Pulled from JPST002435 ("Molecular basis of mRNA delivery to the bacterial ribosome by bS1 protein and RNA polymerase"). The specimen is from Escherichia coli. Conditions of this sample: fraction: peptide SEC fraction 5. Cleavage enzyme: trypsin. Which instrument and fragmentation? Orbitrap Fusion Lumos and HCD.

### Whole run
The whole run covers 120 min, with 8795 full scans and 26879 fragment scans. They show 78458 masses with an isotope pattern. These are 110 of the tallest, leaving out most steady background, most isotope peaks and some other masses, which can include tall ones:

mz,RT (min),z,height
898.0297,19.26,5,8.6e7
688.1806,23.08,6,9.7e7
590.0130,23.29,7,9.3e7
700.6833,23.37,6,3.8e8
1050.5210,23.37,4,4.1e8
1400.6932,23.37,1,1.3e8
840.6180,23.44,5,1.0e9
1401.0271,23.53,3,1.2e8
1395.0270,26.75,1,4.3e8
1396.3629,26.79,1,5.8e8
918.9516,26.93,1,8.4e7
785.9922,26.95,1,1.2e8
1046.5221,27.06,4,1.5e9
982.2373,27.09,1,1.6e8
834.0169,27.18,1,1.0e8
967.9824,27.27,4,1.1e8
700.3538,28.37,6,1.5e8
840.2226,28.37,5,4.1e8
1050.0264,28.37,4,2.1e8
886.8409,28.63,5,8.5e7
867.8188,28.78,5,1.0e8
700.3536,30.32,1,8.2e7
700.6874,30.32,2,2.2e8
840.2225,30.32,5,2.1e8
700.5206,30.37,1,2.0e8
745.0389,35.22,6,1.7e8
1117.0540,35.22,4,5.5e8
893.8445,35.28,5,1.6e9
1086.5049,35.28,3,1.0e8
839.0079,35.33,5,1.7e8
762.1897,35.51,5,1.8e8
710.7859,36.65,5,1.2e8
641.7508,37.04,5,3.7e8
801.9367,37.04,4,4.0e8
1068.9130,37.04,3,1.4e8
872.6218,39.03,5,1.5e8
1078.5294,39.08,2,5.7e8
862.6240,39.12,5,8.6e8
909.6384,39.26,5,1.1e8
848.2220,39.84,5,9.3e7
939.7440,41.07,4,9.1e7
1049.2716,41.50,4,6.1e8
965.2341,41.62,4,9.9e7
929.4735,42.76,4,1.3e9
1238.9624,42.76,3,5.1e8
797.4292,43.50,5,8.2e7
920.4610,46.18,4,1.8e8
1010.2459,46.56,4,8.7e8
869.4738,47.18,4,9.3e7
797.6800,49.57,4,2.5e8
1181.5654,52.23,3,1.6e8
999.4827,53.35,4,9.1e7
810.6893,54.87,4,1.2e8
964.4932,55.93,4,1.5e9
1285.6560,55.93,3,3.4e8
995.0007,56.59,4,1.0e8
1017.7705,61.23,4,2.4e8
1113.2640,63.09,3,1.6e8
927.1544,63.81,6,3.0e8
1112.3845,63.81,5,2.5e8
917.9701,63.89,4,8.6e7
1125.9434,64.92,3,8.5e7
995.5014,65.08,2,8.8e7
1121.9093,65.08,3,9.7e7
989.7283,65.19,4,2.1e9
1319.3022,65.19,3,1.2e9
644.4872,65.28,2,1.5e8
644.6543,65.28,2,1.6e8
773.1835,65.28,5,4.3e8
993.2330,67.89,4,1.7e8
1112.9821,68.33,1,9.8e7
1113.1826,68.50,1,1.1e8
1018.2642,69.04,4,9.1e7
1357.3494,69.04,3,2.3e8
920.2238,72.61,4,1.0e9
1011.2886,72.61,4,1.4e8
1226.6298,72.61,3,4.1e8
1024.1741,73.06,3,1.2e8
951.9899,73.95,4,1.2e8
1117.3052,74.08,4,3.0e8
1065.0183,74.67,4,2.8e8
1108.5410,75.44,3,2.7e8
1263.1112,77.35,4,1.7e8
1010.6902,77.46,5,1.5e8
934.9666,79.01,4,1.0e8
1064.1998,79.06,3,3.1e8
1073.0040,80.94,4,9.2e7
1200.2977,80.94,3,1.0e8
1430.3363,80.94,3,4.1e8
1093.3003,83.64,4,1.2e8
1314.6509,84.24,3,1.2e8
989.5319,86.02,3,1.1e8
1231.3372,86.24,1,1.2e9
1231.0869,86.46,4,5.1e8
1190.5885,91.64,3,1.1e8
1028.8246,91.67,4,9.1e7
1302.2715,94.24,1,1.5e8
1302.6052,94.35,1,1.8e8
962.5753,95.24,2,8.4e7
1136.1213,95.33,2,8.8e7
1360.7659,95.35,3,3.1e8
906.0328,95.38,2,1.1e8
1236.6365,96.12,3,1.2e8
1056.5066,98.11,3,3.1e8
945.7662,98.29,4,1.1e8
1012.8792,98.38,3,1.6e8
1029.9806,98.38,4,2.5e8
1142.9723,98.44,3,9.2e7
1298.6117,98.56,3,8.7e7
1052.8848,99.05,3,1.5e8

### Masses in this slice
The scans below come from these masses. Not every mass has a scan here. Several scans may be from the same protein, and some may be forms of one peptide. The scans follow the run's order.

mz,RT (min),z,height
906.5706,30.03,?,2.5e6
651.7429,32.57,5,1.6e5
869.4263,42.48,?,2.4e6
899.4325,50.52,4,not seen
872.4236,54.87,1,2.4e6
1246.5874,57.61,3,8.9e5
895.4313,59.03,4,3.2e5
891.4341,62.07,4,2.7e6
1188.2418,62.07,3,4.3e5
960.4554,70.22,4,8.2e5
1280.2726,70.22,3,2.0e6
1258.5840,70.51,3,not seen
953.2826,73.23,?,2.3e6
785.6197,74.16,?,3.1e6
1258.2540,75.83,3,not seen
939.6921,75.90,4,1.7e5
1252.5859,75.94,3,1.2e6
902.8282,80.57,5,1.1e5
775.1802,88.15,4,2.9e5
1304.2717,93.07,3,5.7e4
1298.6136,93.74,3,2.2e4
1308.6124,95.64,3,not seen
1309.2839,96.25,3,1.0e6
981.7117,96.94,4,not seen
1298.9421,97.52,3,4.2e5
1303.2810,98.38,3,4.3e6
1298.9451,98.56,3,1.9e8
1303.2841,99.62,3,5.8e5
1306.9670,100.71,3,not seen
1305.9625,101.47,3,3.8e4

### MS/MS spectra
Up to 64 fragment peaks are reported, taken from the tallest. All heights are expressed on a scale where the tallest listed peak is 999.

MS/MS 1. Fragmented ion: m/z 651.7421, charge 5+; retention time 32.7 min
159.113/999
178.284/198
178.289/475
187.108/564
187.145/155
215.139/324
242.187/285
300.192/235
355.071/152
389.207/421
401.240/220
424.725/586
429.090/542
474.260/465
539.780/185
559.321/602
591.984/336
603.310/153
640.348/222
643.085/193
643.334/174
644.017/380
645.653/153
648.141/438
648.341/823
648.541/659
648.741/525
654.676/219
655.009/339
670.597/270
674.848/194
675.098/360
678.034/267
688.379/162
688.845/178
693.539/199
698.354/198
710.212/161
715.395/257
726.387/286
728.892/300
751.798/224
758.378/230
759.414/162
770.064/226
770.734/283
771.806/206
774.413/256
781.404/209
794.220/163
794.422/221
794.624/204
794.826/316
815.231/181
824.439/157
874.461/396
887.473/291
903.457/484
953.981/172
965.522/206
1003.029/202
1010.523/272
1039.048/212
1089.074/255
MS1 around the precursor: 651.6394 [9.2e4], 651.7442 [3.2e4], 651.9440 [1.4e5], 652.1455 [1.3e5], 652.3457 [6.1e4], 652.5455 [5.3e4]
Ranking:
1. HIEIFHAVMTAGSLTEAAHLLHTSQPTVSR	fairly confident, 90%
Protein: Transcriptional activator protein LysR (lysR, P03030)
Peak labels:
389.207: b6++
424.725: b7++
474.260: b8++
539.780: b9++
559.321: y5
640.348: b5
648.141: precursor-H2O^5
648.341: precursor-NH3^5
648.541: precursor-NH3^5 13C
648.741: precursor-NH3^5 13C2
688.379: y12++
688.845: b13-H2O++
726.387: y21+++
759.414: y14++
770.064: y22+++
774.413: y7
874.461: y16++
965.522: y18-H2O++
1003.029: y19++
1089.074: y21++

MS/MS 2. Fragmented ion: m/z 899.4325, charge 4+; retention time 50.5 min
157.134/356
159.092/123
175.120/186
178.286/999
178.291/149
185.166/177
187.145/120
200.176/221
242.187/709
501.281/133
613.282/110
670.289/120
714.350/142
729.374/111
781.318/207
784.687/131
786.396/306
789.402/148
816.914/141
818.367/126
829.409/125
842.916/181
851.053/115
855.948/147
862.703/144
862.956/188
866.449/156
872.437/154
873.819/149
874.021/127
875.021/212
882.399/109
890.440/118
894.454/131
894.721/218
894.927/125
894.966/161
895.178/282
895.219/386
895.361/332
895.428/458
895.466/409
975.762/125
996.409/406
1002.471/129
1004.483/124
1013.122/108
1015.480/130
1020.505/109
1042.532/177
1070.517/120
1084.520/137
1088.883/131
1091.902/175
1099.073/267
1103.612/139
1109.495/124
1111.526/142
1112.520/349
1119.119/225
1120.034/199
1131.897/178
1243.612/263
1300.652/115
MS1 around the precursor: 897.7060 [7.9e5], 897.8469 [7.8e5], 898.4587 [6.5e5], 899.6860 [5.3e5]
Ranking:
1. GGHTEATIDLM[Oxidation]TLAGFKPAGVLC[Carbamidomethyl]ELTNDDGTM[Oxidation]AR	fairly confident, 90%
Protein: 3,4-dihydroxy-2-butanone 4-phosphate synthase (ribB, P0A7J1)
Peak labels:
175.120: y1
613.282: b12-H2O++
714.350: b14++
781.318: y7
786.396: b23+++
829.409: b24+++
882.399: b9
894.927: precursor-H2O++++
895.178: precursor-NH3++++
895.361: y8
895.428: precursor-NH3++++ 13C
996.409: y9
1015.480: b29+++
1042.532: b21++
1084.520: y20++
1099.073: b22++
1109.495: y10
1111.526: y21-NH3++
1120.034: y21++
1243.612: b24++

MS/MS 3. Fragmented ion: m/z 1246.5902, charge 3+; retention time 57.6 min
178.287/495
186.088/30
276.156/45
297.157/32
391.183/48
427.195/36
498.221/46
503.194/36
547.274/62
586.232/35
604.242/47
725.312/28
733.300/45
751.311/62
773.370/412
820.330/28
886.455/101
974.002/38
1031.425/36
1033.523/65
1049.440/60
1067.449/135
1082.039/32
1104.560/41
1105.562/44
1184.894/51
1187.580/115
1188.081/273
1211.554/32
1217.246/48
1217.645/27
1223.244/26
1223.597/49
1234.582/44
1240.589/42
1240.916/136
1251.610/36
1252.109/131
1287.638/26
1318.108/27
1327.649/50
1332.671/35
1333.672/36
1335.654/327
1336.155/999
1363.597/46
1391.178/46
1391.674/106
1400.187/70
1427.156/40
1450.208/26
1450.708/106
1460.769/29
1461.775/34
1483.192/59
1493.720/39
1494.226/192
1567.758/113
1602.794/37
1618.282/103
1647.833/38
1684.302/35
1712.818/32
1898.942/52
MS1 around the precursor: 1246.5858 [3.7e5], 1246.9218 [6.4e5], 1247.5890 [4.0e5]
Ranking: none found

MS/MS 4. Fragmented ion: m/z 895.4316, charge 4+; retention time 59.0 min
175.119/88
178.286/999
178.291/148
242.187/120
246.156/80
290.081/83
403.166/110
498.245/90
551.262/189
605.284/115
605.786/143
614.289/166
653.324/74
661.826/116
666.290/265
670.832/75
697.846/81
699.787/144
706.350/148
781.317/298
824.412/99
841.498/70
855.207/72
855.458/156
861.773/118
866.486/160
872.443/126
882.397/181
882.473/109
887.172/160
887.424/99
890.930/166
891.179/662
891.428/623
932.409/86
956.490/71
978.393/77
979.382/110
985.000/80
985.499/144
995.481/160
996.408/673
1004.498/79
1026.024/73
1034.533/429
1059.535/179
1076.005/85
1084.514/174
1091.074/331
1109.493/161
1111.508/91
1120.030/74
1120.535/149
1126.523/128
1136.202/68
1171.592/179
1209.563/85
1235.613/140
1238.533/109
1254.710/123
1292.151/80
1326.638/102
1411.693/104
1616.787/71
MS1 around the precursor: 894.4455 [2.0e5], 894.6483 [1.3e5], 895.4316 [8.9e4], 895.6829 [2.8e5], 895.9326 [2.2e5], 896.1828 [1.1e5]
Compared with scan 2, the neutral mass is about 16.00 Da lighter. Shared peaks include that scan's b9, y1, y7, y9, y10, y20++ and y21++. Moved by the same mass, divided by the ion's charge: that scan's b14++ to 706.350, b21++ to 1034.533, b22++ to 1091.074, b24++ to 1235.613.
Ranking:
1. GGHTEATIDLMTLAGFKPAGVLC[Carbamidomethyl]ELTNDDGTM[Oxidation]AR	confident, 99%
Protein: 3,4-dihydroxy-2-butanone 4-phosphate synthase (ribB, P0A7J1)
Peak labels:
175.119: y1
246.156: y2
290.081: int(C[Carbamidomethyl]E)
403.166: int(LC[Carbamidomethyl]E)
498.245: b10++
551.262: y5
605.284: b12-H2O++
605.786: b12-H2O++ 13C
614.289: b12++
661.826: b13-H2O++
666.290: y6
670.832: b13++
699.787: y12++
706.350: b14++
781.317: y7
861.773: b25+++
872.443: b17++
882.397: b9
890.930: precursor-H2O++++
891.179: precursor-NH3++++
891.428: precursor-NH3++++ 13C
932.409: y9-CH4SO
956.490: b19++
978.393: y9-H2O
979.382: y9-NH3
985.000: b20++
985.499: b20++ 13C
995.481: b10
996.408: y9
1026.024: b21-NH3++
1034.533: b21++
1076.005: y20-NH3++
1084.514: y20++
1091.074: b22++
1109.493: y10
1111.508: y21-NH3++
1120.030: y21++
1120.535: y21++ 13C
1126.523: b11
1209.563: b12-H2O
1235.613: b24++
1238.533: y11
1292.151: b25++
1411.693: b14

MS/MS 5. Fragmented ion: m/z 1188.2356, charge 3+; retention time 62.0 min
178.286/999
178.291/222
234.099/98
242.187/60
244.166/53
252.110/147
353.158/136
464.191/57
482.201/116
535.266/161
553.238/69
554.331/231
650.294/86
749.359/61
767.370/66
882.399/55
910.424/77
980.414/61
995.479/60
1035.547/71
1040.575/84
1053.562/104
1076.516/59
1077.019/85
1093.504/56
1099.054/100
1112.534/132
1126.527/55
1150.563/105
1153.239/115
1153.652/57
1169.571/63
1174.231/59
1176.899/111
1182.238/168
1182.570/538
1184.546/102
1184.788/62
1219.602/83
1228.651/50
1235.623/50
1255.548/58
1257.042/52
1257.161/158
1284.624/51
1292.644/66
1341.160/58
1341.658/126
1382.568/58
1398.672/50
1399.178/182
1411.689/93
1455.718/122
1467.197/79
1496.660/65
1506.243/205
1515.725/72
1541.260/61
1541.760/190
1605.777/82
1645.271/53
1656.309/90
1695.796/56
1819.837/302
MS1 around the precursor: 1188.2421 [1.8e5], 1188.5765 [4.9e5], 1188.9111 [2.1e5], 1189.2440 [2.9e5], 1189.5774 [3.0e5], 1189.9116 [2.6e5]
Against scan 4, the neutral mass is about 16.01 Da lighter. Shared peaks include that scan's b9, b10, b11, b14 and b24++. Moved by the same mass, divided by the ion's charge: scan 4's y9 to 980.414, y10 to 1093.504, y20++ to 1076.516.
Ranking:
1. GGHTEATIDLMTLAGFKPAGVLC[Carbamidomethyl]ELTNDDGTMAR	fairly confident, 90%
Protein: 3,4-dihydroxy-2-butanone 4-phosphate synthase (ribB, P0A7J1)
Peak labels:
234.099: b3-H2O
252.110: b3
353.158: b4
464.191: b5-H2O
482.201: b5
535.266: y5
553.238: b6
650.294: y6
749.359: b8-H2O
767.370: b8
882.399: b9
910.424: y17++
980.414: y9
995.479: b10
1076.516: y20++
1077.019: y20++ 13C
1093.504: y10
1126.527: b11
1182.238: precursor-H2O+++
1182.570: precursor-NH3+++
1235.623: b24++
1284.624: y24++
1341.160: y25++
1341.658: y25++ 13C
1382.568: y12
1398.672: y26++
1411.689: b14
1541.260: y29++
1541.760: y29++ 13C
1605.777: y30++
1656.309: y31++
1819.837: y17

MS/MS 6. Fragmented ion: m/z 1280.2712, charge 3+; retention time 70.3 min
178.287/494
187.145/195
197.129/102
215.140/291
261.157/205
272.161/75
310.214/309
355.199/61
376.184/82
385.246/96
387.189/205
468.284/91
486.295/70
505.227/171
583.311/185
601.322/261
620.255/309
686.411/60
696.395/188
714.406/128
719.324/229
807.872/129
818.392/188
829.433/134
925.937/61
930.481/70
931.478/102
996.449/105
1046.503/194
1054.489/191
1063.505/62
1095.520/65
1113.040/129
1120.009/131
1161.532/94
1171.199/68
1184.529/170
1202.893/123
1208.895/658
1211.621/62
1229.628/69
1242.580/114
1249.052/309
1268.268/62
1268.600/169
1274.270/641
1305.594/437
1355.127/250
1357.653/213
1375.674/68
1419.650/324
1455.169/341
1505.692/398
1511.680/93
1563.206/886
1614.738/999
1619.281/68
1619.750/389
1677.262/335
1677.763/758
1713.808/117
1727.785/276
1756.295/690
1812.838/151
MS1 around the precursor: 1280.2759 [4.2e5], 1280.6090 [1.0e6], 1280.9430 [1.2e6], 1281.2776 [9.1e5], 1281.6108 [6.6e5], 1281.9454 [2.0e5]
Ranking:
1. LTIGTDIDTAEVLEEMGAEHVPC[Carbamidomethyl]PVDDIVVDEDNK	confident, 99%
Protein: Glyoxalase ElbB (elbB, P0ABU5)
Peak labels:
187.145: a2
197.129: b2-H2O
215.140: b2
261.157: y2
272.161: int(TIG)
310.214: b3-H2O
376.184: y3
385.246: b4
387.189: int(IGTD)
468.284: b5-H2O
486.295: b5
505.227: y4
583.311: b6-H2O
601.322: b6
620.255: y5
686.411: a7
696.395: b7-H2O
714.406: b7
719.324: y6
807.872: y14++
818.392: y7
829.433: b8
925.937: y16++
930.481: b9
931.478: y8
1046.503: y9
1054.489: y19++
1063.505: b20++
1113.040: b21++
1120.009: y20++
1161.532: y10
1171.199: y32+++
1184.529: y21++
1208.895: y33+++
1211.621: b12-H2O
1229.628: b12
1242.580: y11-H2O
1249.052: y22++
1274.270: precursor-H2O+++
1305.594: y23++
1355.127: y24++
1357.653: y12
1419.650: y25++
1455.169: y26++
1505.692: y27++
1563.206: y28++
1614.738: y14
1619.750: y29++
1677.262: y30++
1677.763: y30++ 13C
1713.808: y15
1727.785: y31++
1756.295: y32++
1812.838: y33++

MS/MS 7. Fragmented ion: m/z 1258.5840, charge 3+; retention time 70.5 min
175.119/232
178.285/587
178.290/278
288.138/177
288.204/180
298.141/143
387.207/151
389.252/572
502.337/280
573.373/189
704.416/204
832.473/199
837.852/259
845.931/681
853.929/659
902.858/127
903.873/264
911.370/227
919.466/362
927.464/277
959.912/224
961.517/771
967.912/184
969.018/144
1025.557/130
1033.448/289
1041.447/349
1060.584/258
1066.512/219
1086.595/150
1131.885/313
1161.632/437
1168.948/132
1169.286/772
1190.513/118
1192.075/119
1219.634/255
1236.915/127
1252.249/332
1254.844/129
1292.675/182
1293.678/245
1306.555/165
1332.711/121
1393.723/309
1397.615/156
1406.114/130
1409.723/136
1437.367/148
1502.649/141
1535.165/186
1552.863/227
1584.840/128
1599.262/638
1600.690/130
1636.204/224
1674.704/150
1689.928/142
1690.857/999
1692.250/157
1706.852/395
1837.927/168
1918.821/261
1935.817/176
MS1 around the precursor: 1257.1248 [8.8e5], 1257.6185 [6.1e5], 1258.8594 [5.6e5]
Ranking:
1. GVMVLDDEDRENEGDM[Oxidation]IFPAETMTVEQMALTIR isolated at M+2	confident, 98%
Protein: 3,4-dihydroxy-2-butanone 4-phosphate synthase (ribB, P0A7J1)
Peak labels:
175.119: y1
288.138: b3
288.204: y2
298.141: int(PAE)
387.207: b4
389.252: y3
502.337: y4
573.373: y5
704.416: y6
832.473: y7
837.852: b15++
845.931: y15++
902.858: b16-NH3++
911.370: b16++
919.466: y16++
961.517: y8
967.912: b17++
1041.447: b18++
1060.584: y9
1161.632: y10
1252.249: precursor-NH3+++
1292.675: y11
1293.678: y11 13C
1393.723: y12
1397.615: b25-NH3++
1406.114: b25++
1502.649: b13
1674.704: b15
1690.857: y15
1692.250: b30++
1837.927: y16

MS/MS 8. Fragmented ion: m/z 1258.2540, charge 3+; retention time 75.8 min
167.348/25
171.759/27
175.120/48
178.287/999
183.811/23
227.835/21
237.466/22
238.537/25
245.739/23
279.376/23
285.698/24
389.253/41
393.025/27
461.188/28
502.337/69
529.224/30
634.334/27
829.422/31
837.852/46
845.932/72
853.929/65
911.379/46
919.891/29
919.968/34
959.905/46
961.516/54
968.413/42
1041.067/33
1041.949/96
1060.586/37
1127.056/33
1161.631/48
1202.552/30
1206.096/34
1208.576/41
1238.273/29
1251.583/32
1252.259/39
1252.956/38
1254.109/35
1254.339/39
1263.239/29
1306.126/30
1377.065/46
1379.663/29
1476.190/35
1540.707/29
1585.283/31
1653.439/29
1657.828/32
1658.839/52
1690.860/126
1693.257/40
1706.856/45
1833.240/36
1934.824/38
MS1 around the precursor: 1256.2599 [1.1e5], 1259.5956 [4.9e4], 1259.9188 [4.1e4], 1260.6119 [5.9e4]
Ranking:
1. GVMVLDDEDRENEGDM[Oxidation]IFPAETMTVEQMALTIR isolated at M+1	fairly confident, 85%
Protein: 3,4-dihydroxy-2-butanone 4-phosphate synthase (ribB, P0A7J1)
Peak labels:
175.120: y1
389.253: y3
502.337: y4
837.852: b15++
845.932: y15++
911.379: b16++
961.516: y8
1060.586: y9
1161.631: y10
1690.860: y15
1693.257: y29++
1934.824: b17

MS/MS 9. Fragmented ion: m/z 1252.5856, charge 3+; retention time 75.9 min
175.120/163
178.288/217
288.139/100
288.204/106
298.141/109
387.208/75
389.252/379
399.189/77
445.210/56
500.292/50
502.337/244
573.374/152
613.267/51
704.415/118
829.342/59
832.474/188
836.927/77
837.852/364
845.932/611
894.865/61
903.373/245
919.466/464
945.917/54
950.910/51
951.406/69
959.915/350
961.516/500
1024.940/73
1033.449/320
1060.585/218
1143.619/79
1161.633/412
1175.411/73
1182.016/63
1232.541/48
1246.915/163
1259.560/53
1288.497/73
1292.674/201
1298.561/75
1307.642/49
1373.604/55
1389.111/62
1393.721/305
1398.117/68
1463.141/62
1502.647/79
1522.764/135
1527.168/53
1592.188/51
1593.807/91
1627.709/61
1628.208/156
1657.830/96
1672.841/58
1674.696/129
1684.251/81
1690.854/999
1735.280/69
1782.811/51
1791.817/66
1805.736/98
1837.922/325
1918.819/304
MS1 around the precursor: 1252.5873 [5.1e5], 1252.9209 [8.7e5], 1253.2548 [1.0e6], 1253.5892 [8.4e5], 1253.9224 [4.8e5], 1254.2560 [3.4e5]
Ranking:
1. GVMVLDDEDRENEGDMIFPAETMTVEQMALTIR	confident, 99%
Protein: 3,4-dihydroxy-2-butanone 4-phosphate synthase (ribB, P0A7J1)
Peak labels:
175.120: y1
288.139: b3
288.204: y2
298.141: int(PAE)
387.208: b4
389.252: y3
399.189: int(PAET)
445.210: int(FPAE)
500.292: b5
502.337: y4
573.374: y5
704.415: y6
829.342: b15-NH3++
832.474: y7
836.927: y15-H2O++
837.852: b15++
845.932: y15++
894.865: b16-NH3++
903.373: b16++
919.466: y16++
950.910: b17-H2O++
951.406: b17-NH3++
959.915: b17++
961.516: y8
1024.940: b18-NH3++
1033.449: b18++
1060.585: y9
1143.619: y10-H2O
1161.633: y10
1182.016: b21++
1232.541: b22++
1246.915: precursor-NH3+++
1259.560: b11
1292.674: y11
1373.604: b12
1389.111: b25-H2O++
1393.721: y12
1398.117: b25++
1502.647: b13
1522.764: y13
1592.188: b28++
1593.807: y14
1627.709: b29++
1628.208: b29++ 13C
1672.841: y15-H2O
1674.696: b15
1684.251: b30++
1690.854: y15
1782.811: b32-NH3++
1791.817: y31-NH3++
1805.736: b16
1837.922: y16
1918.819: b17

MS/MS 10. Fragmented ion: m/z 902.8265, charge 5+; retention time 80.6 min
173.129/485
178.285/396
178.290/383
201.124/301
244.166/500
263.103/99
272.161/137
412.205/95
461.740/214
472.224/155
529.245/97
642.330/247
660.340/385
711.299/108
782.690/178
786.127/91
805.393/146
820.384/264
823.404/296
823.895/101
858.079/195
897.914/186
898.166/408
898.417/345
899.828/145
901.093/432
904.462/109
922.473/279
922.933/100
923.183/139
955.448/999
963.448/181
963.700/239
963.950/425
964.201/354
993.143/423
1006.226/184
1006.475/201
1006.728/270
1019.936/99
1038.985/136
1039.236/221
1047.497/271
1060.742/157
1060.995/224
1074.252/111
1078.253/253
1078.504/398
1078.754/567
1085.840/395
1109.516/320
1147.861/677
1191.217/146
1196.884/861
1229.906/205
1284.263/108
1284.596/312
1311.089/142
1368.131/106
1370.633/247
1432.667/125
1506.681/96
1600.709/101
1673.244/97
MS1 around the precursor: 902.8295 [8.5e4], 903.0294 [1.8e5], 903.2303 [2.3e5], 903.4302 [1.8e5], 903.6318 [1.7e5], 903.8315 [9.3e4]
Ranking:
1. SLASMGIYVFDADYLYELLEEDDRDENSSHDFGKDLIPK	fairly confident, 90%
Protein: Glucose-1-phosphate adenylyltransferase (glgC, P0A6V3)
Peak labels:
173.129: a2
201.124: b2
244.166: y2
263.103: int(FD)
272.161: b3
472.224: b5-H2O
529.245: b6-H2O
642.330: b7-H2O
660.340: b7
782.690: y20+++
805.393: b8-H2O
820.384: y21+++
823.404: b8
858.079: y22+++
901.093: y23+++
904.462: b9-H2O
922.473: b9
955.448: y24+++
993.143: y25+++
1047.497: y26+++
1085.840: y27+++
1109.516: y28+++
1147.861: y29+++
1196.884: y30+++
1229.906: y31+++
1284.263: y32+++
1284.596: y32+++ 13C
1370.633: b13
1432.667: y24++

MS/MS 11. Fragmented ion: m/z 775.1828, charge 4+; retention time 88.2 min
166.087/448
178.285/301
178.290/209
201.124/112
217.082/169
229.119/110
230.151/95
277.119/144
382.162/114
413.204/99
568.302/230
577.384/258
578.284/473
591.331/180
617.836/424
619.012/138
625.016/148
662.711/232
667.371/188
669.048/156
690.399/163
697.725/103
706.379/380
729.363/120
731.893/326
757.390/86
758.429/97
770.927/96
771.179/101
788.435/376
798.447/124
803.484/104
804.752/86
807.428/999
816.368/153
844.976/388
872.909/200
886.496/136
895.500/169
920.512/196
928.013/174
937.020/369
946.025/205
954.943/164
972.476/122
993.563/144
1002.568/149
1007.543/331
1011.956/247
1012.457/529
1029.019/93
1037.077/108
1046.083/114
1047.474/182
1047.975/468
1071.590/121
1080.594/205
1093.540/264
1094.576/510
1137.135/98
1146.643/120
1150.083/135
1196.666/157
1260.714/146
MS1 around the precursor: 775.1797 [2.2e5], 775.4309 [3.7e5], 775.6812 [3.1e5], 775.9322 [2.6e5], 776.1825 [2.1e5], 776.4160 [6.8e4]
Ranking:
1. KIHVVPMSDQVVELLTTLSSITKPVSEF	confident, 99%
Protein: Prophage integrase IntS (intS, P37326)
Peak labels:
166.087: y1
201.124: int(LS)
217.082: int(SE)
229.119: int(VE)
230.151: int(TK)
277.119: y2-H2O
382.162: y3
413.204: int(PVSE)
568.302: b10++
577.384: b5
578.284: y5
617.836: b11++
667.371: b12++
697.725: b19+++
706.379: y6
731.893: b13++
770.927: precursor-NH3++++
771.179: precursor-NH3++++ 13C
788.435: b14++
807.428: y7
844.976: b15++
886.496: b16-H2O++
895.500: b16++
920.512: y8
937.020: b17-H2O++
946.025: b17++
993.563: b18-H2O++
1002.568: b18++
1007.543: b9
1037.077: b19-H2O++
1046.083: b19++
1080.594: b20-H2O++
1094.576: y10
1137.135: b21-H2O++
1196.666: b22++
1260.714: b23++

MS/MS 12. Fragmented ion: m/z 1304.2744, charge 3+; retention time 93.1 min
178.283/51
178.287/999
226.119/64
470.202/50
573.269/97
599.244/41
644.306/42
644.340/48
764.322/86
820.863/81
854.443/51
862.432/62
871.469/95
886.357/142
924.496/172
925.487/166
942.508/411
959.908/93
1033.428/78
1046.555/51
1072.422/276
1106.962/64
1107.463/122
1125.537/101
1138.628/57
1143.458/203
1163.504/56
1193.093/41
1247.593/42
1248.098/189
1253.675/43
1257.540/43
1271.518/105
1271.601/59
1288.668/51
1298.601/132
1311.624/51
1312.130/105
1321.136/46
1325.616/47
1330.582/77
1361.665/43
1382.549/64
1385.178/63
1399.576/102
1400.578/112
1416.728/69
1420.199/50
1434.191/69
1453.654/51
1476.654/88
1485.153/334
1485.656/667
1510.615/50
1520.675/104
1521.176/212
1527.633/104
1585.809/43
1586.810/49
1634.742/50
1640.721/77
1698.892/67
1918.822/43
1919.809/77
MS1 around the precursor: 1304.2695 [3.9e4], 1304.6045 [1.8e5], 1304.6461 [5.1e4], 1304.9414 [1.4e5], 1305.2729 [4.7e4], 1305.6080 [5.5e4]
Ranking:
1. GTFPQLNLAPVNFDALFM[Oxidation]N[Deamidated]YLQQQAGEGTEEHQDA	fairly confident, 95%
Protein: Protein-export protein SecB (secB, P0AG88)
Peak labels:
226.119: int(PQ)
470.202: y4
573.269: int(PVNFD)
599.244: y5
644.306: int(PVNFDA)
644.340: b6
764.322: y14++
820.863: y15++
854.443: b8-NH3
871.469: b8
886.357: y8
924.496: b9-H2O
925.487: b9-NH3
942.508: b9
959.908: y17++
1033.428: y18++
1072.422: y10
1106.962: y19++
1107.463: y19++ 13C
1138.628: b11
1143.458: y11
1163.504: y20++
1271.518: y12
1298.601: precursor-NH3+++
1382.549: y13-NH3
1399.576: y13
1400.578: y13 13C
1485.153: y26++
1485.656: y26++ 13C
1510.615: y14-NH3
1520.675: y27++
1521.176: y27++ 13C
1527.633: y14
1585.809: b15
1586.810: b15 13C
1640.721: y15
1698.892: b16
1918.822: y17
1919.809: y17 13C

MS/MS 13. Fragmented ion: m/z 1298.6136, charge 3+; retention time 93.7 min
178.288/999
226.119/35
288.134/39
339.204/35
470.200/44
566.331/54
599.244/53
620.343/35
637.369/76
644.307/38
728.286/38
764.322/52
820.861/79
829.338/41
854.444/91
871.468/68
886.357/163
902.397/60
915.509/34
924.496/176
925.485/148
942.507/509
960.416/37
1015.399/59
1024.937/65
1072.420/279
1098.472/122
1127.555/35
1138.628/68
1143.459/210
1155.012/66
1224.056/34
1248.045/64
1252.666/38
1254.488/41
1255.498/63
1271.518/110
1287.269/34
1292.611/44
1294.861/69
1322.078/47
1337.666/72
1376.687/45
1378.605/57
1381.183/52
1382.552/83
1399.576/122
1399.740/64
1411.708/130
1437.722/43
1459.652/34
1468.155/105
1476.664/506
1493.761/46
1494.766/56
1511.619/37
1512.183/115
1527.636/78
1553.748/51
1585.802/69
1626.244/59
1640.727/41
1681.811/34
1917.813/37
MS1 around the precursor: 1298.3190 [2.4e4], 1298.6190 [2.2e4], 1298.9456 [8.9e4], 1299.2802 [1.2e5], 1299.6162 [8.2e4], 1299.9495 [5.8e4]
Compared with scan 12, the neutral mass is about 16.98 Da lighter. The peaks in common include that scan's y10, y11, y12, y13, y14, y14++, y15 and y15++. Shifted by that mass, divided by the ion's charge: scan 12's y18++ to 1024.937, y19++ to 1098.472, y20++ to 1155.012, y26++ to 1476.664, y27++ to 1512.183.
Ranking:
1. GTFPQLNLAPVNFDALFMNYLQQQAGEGTEEHQDA	confident, 99%
Protein: Protein-export protein SecB (secB, P0AG88)
Peak labels:
226.119: int(PQ)
288.134: b3-H2O
339.204: int(PQL)
470.200: y4
566.331: int(PQLNL)
599.244: y5
637.369: int(PQLNLA)
644.307: int(PVNFDA)
728.286: y6
764.322: y14++
820.861: y15++
829.338: y7
854.444: b8-NH3
871.468: b8
886.357: y8
902.397: y16++
924.496: b9-H2O
925.485: b9-NH3
942.507: b9
1015.399: y9
1024.937: y18++
1072.420: y10
1098.472: y19++
1138.628: b11
1143.459: y11
1155.012: y20++
1248.045: y22++
1252.666: b12
1254.488: y12-NH3
1271.518: y12
1292.611: precursor-H2O+++
1378.605: y24++
1382.552: y13-NH3
1399.576: y13
1399.740: b13
1468.155: y26-NH3++
1476.664: y26++
1512.183: y27++
1527.636: y14
1585.802: b15
1640.727: y15
1917.813: y17

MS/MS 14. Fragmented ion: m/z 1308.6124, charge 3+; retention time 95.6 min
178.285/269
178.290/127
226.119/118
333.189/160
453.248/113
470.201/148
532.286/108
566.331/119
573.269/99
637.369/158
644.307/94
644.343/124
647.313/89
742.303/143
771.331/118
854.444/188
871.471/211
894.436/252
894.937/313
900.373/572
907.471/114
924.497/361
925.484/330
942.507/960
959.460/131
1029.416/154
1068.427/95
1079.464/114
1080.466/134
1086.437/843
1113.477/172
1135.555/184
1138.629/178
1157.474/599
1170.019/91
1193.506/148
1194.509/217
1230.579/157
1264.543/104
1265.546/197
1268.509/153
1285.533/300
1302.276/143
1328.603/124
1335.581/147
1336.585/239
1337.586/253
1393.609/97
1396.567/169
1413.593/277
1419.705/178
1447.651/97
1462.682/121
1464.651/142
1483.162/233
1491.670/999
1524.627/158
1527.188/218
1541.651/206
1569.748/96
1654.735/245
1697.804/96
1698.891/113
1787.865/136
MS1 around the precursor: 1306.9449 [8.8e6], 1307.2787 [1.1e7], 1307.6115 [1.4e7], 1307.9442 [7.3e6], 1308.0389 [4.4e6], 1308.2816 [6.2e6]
Ranking:
1. GTFPQLNLAPVNFDALFM[Oxidation]NYLQQQAGEGTEE[Methyl]HQDA	tentative, 45%
2. GTFPQLNLAPVNFDALFM[Oxidation]NYLQQQAGEGTE[Methyl]EHQDA	tentative, 45%
Localization is not certain.
Protein: Protein-export protein SecB (secB, P0AG88)
Peak labels (top candidate):
226.119: int(PQ)
453.248: int(PQLN)
470.201: y4
566.331: int(PQLNL)
573.269: int(PVNFD)
637.369: int(PQLNLA)
644.307: int(PVNFDA)
644.343: b6
742.303: y6
771.331: y14++
854.444: b8-NH3
871.471: b8
900.373: y8
924.497: b9-H2O
925.484: b9-NH3
942.507: b9
1029.416: y9
1068.427: y10-H2O
1086.437: y10
1113.477: y19++
1138.629: b11
1157.474: y11
1170.019: y20++
1268.509: y12-NH3
1285.533: y12
1336.585: y23++
1393.609: y24++
1396.567: y13-NH3
1413.593: y13
1483.162: y26-NH3++
1491.670: y26++
1524.627: y14-NH3
1527.188: y27++
1541.651: y14
1654.735: y15
1698.891: b16

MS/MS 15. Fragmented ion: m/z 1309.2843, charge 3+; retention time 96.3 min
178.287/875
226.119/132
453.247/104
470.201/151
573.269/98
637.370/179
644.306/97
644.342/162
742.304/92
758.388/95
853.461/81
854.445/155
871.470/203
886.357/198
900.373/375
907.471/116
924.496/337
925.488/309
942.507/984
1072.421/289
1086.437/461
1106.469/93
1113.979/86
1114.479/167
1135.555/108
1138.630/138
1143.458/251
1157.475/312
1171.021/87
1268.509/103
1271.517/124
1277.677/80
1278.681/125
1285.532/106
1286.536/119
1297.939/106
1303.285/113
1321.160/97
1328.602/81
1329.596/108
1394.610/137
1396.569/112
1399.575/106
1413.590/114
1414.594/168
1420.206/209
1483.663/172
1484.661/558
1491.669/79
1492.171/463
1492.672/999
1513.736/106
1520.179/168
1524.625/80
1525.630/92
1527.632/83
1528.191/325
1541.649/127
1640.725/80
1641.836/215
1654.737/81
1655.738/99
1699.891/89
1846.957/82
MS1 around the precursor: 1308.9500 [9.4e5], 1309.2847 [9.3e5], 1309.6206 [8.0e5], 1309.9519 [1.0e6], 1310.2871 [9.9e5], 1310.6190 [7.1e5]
Ranking:
1. GTFPQLNLAPVNFDALFM[Dioxidation]NYLQQQAGEGTEEHQDA	doubtful, 35%
Protein: Protein-export protein SecB (secB, P0AG88), if the peptide is right
Peak labels:
226.119: int(PQ)
453.247: int(PQLN)
470.201: y4
573.269: int(PVNFD)
637.370: int(PQLNLA)
644.306: int(PVNFDA)
644.342: b6
758.388: b7
853.461: b8-H2O
854.445: b8-NH3
871.470: b8
886.357: y8
924.496: b9-H2O
925.488: b9-NH3
942.507: b9
1072.421: y10
1138.630: b11
1143.458: y11
1271.517: y12
1394.610: y24++
1399.575: y13
1483.663: y26-H2O++
1492.672: y26++
1527.632: y14
1528.191: y27++
1640.725: y15

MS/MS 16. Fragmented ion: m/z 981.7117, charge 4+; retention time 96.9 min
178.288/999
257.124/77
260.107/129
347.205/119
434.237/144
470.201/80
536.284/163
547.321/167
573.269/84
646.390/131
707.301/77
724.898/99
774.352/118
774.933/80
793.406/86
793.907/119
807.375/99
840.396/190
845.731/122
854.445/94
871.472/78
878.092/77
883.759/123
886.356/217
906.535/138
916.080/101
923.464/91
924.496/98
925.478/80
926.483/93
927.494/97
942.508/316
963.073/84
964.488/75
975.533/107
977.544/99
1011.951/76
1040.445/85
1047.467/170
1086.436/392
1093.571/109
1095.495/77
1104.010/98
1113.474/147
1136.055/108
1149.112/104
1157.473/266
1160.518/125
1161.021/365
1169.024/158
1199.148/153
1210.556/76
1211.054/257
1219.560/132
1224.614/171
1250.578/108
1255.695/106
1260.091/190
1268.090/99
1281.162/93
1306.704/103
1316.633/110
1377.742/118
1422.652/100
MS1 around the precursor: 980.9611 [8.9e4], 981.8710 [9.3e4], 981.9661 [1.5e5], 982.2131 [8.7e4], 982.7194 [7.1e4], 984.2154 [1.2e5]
Ranking:
1. GTFPQLNLAPVNFDALFM[Oxidation]NYLQQQAGE[Methyl]GTEEHQDA	tentative, 40%
Protein: Protein-export protein SecB (secB, P0AG88), if the peptide is right
Peak labels:
257.124: int(QAG)
470.201: y4
573.269: int(PVNFD)
707.301: y13++
854.445: b8-NH3
871.472: b8
886.356: y8
924.496: b9-H2O
925.478: b9-NH3
926.483: b9-NH3 13C
927.494: b9-NH3 13C2
942.508: b9
1086.436: y10
1113.474: y19++
1157.473: y11
1161.021: y20-H2O++

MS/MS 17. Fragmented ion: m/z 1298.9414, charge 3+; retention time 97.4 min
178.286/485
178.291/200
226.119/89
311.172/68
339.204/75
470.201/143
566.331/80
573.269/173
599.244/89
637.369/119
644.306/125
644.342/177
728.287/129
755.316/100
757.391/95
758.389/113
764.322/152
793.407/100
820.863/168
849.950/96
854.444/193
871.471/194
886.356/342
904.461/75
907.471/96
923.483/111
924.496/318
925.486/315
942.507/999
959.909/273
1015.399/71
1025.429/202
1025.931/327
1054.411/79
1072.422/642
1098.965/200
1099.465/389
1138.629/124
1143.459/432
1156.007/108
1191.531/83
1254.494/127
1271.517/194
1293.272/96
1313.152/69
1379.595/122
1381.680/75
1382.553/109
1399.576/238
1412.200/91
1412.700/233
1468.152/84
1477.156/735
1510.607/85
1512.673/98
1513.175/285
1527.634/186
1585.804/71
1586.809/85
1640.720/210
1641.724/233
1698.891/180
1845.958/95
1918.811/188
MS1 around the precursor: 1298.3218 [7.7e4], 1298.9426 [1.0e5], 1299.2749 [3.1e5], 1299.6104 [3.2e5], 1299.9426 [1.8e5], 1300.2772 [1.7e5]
Relative to scan 13, the neutral mass is about 0.98 Da heavier. Shared peaks include that scan's y10, y11, y12, y13, y14, y14++, y15 and y15++. Moved by the same mass, divided by the ion's charge: scan 13's y17 to 1918.811, y18++ to 1025.429, y19++ to 1098.965, y26++ to 1477.156, y27++ to 1512.673.
Ranking:
1. GTFPQLNLAPVNFDALFMN[Deamidated]YLQQQAGEGTEEHQDA	fairly confident, 95%
Protein: Protein-export protein SecB (secB, P0AG88)
Peak labels:
226.119: int(PQ)
311.172: int(PVN)
339.204: int(PQL)
470.201: y4
566.331: int(PQLNL)
573.269: int(PVNFD)
599.244: y5
637.369: int(PQLNLA)
644.306: int(PVNFDA)
644.342: b6
728.287: y6
755.316: y14-H2O++
758.389: b7
764.322: y14++
820.863: y15++
854.444: b8-NH3
871.471: b8
886.356: y8
924.496: b9-H2O
925.486: b9-NH3
942.507: b9
959.909: y17++
1015.399: y9
1025.429: y18++
1025.931: y18++ 13C
1054.411: y10-H2O
1072.422: y10
1098.965: y19++
1099.465: y19++ 13C
1138.629: b11
1143.459: y11
1254.494: y12-NH3
1271.517: y12
1293.272: precursor-NH3+++
1382.553: y13-NH3
1399.576: y13
1468.152: y26-H2O++
1477.156: y26++
1510.607: y14-NH3
1512.673: y27++
1513.175: y27++ 13C
1527.634: y14
1585.804: b15
1586.809: b15 13C
1640.720: y15
1641.724: y15 13C
1698.891: b16
1845.958: b17
1918.811: y17

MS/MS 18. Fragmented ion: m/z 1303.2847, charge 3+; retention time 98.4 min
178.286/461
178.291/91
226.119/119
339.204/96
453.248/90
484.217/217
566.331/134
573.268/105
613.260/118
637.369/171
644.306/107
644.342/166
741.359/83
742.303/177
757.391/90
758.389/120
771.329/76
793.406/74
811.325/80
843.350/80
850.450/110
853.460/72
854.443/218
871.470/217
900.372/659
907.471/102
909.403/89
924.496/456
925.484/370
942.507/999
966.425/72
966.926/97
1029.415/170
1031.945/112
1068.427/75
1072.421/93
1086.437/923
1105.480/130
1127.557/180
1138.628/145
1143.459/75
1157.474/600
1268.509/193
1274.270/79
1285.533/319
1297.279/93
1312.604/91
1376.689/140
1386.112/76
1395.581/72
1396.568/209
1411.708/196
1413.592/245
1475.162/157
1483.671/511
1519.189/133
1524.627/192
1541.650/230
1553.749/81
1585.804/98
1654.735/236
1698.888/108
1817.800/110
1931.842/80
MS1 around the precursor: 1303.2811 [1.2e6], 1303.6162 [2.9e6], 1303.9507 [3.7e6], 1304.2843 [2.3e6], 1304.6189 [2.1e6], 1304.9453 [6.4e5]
Ranking: unidentified

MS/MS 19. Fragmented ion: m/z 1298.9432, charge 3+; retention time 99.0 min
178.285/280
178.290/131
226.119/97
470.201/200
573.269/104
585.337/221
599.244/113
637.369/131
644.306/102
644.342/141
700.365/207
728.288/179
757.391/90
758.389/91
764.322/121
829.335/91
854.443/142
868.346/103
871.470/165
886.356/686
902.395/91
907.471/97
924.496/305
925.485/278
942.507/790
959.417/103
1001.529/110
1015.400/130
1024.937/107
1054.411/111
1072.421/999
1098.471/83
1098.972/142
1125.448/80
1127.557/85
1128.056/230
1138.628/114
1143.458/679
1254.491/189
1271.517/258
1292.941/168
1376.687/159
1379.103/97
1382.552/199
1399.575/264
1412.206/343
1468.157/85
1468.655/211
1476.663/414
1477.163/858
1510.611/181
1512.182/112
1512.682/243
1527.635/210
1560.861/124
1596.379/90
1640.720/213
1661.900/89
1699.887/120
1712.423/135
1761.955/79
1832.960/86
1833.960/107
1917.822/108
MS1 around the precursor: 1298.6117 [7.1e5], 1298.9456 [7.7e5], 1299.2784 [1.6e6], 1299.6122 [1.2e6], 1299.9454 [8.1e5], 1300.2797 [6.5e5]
The same precursor as scan 17, but 2 min later. A modification may sit on another residue here, which would move the fragments between the two sites. Recurring here: that scan's y11, y12, y13, y14, y14++, y15, y26++ and y27++.
Ranking:
1. GTFPQLNLAPVN[Deamidated]FDALFMNYLQQQAGEGTEEHQDA	tentative, 55%
2. GTFPQLNLAPVNFDALFMNYLQQQAGEGTEEHQDA isolated at M+1	doubtful, 35%
The 1 Da shift has two readings: isotope or deamidation.
Protein: Protein-export protein SecB (secB, P0AG88)
Peak labels (top candidate):
226.119: int(PQ)
470.201: y4
599.244: y5
637.369: int(PQLNLA)
644.342: b6
728.288: y6
758.389: b7
764.322: y14++
829.335: y7
854.443: b8-NH3
868.346: y8-H2O
871.470: b8
886.356: y8
902.395: y16++
924.496: b9-H2O
925.485: b9-NH3
942.507: b9
959.417: y17++
1015.400: y9
1024.937: y18++
1054.411: y10-H2O
1072.421: y10
1098.471: y19++
1098.972: y19++ 13C
1125.448: y11-H2O
1138.628: b11
1143.458: y11
1254.491: y12-NH3
1271.517: y12
1292.941: precursor-H2O+++
1379.103: y24++
1382.552: y13-NH3
1399.575: y13
1468.157: y26-H2O++
1468.655: y26-NH3++
1477.163: y26++
1510.611: y14-NH3
1512.682: y27++
1527.635: y14
1640.720: y15
1699.887: b16
1917.822: y17

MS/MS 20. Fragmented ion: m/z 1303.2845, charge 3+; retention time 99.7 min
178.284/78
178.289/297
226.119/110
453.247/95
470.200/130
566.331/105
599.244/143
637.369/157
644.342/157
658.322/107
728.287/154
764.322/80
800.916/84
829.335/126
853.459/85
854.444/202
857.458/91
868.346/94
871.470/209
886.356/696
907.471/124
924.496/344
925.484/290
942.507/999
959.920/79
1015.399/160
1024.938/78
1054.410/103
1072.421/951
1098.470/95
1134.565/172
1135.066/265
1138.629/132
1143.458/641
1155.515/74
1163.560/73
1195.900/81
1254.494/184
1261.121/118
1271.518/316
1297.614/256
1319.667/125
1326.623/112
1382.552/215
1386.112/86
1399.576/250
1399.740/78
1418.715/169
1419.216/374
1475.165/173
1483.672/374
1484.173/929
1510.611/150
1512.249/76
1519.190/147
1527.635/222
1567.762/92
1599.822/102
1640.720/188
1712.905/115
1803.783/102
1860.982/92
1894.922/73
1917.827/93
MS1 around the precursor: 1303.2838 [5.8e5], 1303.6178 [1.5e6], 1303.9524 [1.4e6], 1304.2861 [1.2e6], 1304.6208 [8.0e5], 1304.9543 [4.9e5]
Ranking: unidentified

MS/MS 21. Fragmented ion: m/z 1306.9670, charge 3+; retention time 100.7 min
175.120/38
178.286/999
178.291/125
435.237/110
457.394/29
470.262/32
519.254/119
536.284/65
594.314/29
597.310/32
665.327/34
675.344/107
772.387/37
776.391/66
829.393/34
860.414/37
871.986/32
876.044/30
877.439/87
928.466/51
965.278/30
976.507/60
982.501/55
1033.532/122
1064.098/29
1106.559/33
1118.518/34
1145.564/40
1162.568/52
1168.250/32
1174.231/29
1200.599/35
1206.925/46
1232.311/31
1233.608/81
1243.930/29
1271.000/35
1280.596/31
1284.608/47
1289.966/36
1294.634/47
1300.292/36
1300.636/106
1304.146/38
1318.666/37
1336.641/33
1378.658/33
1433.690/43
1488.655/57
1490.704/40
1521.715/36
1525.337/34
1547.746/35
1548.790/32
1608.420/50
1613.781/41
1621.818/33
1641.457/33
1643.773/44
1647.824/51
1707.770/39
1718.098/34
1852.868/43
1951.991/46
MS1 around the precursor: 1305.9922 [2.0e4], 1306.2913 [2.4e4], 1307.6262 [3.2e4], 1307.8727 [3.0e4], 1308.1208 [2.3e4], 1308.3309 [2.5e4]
Ranking:
1. QLDLPMMVENNTSAYGTGFTVTIEAAEGVTTGVSAADR isolated at M+2	fairly confident, 85%
Protein: 3,4-dihydroxy-2-butanone 4-phosphate synthase (ribB, P0A7J1)
Peak labels:
175.120: y1
470.262: b4
519.254: y5
675.344: y7
776.391: y8
829.393: b7
860.414: y9-NH3
877.439: y9
928.466: b8
976.507: y10
1033.532: y11
1162.568: y12
1233.608: y13
1300.292: precursor-H2O+++
1300.636: precursor-H2O+++ 13C
1433.690: y15
1647.824: y17
1707.770: b15

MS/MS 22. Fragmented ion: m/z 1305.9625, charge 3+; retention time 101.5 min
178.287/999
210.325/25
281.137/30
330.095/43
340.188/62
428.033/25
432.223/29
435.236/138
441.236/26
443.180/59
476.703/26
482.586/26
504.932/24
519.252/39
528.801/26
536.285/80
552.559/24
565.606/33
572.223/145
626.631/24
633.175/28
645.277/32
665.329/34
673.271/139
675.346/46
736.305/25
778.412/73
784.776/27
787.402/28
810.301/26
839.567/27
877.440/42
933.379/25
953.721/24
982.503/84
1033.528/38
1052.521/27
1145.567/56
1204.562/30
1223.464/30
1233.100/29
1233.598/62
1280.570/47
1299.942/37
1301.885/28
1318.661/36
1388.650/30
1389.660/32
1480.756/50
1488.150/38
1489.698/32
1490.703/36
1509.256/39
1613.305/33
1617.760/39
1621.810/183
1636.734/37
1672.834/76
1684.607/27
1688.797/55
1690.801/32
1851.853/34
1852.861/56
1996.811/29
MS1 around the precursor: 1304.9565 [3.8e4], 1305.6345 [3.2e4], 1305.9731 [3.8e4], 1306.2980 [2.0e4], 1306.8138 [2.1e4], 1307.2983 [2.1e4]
Ranking:
1. [Gln->pyro-Glu]-QLDLPM[Oxidation]MVENNTSAYGTGFTVTIEAAEGVTTGVSAADR	doubtful, 30%
2. [Gln->pyro-Glu]-QLDLPMM[Oxidation]VENNTSAYGTGFTVTIEAAEGVTTGVSAADR	doubtful, 25%
Localization is not certain.
Protein: 3,4-dihydroxy-2-butanone 4-phosphate synthase (ribB, P0A7J1), if the peptide is right
Peak labels (top candidate):
432.223: y4
519.252: y5
675.346: y7
877.440: y9
1033.528: y11
1233.598: y13
1299.942: precursor-H2O+++

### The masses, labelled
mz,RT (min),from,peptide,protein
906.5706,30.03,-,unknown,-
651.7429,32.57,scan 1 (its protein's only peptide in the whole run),HIEIFHAVMTAGSLTEAAHLLHTSQPTVSR,lysR (rests on one peptide)
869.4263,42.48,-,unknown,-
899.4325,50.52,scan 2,GGHTEATIDLM[Oxidation]TLAGFKPAGVLC[Carbamidomethyl]ELTNDDGTM[Oxidation]AR,ribB
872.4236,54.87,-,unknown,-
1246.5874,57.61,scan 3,unknown,-
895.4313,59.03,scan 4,GGHTEATIDLMTLAGFKPAGVLC[Carbamidomethyl]ELTNDDGTM[Oxidation]AR,ribB
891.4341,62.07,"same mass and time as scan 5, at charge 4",GGHTEATIDLMTLAGFKPAGVLC[Carbamidomethyl]ELTNDDGTMAR,ribB
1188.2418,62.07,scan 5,GGHTEATIDLMTLAGFKPAGVLC[Carbamidomethyl]ELTNDDGTMAR,ribB
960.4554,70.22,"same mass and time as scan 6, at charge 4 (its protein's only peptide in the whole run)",LTIGTDIDTAEVLEEMGAEHVPC[Carbamidomethyl]PVDDIVVDEDNK,elbB (rests on one peptide)
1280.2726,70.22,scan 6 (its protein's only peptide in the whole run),LTIGTDIDTAEVLEEMGAEHVPC[Carbamidomethyl]PVDDIVVDEDNK,elbB (rests on one peptide)
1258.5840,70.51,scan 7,GVMVLDDEDRENEGDM[Oxidation]IFPAETMTVEQMALTIR isolated at M+2,ribB
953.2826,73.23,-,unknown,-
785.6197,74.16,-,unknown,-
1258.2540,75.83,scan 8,GVMVLDDEDRENEGDM[Oxidation]IFPAETMTVEQMALTIR isolated at M+1,ribB
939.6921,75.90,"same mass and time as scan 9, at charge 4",GVMVLDDEDRENEGDMIFPAETMTVEQMALTIR,ribB
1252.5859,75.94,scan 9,GVMVLDDEDRENEGDMIFPAETMTVEQMALTIR,ribB
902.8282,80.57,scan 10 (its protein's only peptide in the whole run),SLASMGIYVFDADYLYELLEEDDRDENSSHDFGKDLIPK,glgC (rests on one peptide)
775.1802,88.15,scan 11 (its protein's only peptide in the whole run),KIHVVPMSDQVVELLTTLSSITKPVSEF,intS (rests on one peptide)
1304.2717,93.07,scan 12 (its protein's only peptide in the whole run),GTFPQLNLAPVNFDALFM[Oxidation]N[Deamidated]YLQQQAGEGTEEHQDA,secB (rests on one peptide)
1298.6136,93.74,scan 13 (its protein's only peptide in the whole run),GTFPQLNLAPVNFDALFMNYLQQQAGEGTEEHQDA,secB (rests on one peptide)
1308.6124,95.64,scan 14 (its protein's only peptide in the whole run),GTFPQLNLAPVNFDALFM[Oxidation]NYLQQQAGEGTEE[Methyl]HQDA (site uncertain),secB (rests on one peptide)
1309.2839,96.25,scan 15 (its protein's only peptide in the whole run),GTFPQLNLAPVNFDALFM[Dioxidation]NYLQQQAGEGTEEHQDA (only a guess),"secB, if the peptide is right (rests on one peptide)"
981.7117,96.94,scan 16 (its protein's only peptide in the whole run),GTFPQLNLAPVNFDALFM[Oxidation]NYLQQQAGE[Methyl]GTEEHQDA (only a guess),"secB, if the peptide is right (rests on one peptide)"
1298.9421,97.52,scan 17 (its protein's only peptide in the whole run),GTFPQLNLAPVNFDALFMN[Deamidated]YLQQQAGEGTEEHQDA,secB (rests on one peptide)
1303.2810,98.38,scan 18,unknown,-
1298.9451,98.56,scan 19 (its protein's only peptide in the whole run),GTFPQLNLAPVN[Deamidated]FDALFMNYLQQQAGEGTEEHQDA (uncertain),secB (rests on one peptide)
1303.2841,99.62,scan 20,unknown,-
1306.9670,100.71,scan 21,QLDLPMMVENNTSAYGTGFTVTIEAAEGVTTGVSAADR isolated at M+2,ribB
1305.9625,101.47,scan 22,[Gln->pyro-Glu]-QLDLPM[Oxidation]MVENNTSAYGTGFTVTIEAAEGVTTGVSAADR (only a guess),"ribB, if the peptide is right"

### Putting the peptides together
- Scans 2, 4, 5, 7, 8, 9 and 21: 3 peptides of 3,4-dihydroxy-2-butanone 4-phosphate synthase (ribB, P0A7J1). These scans cover residues 28-60, 77-114 and 151-184 of its 217 residues. Scan 22 may belong here too.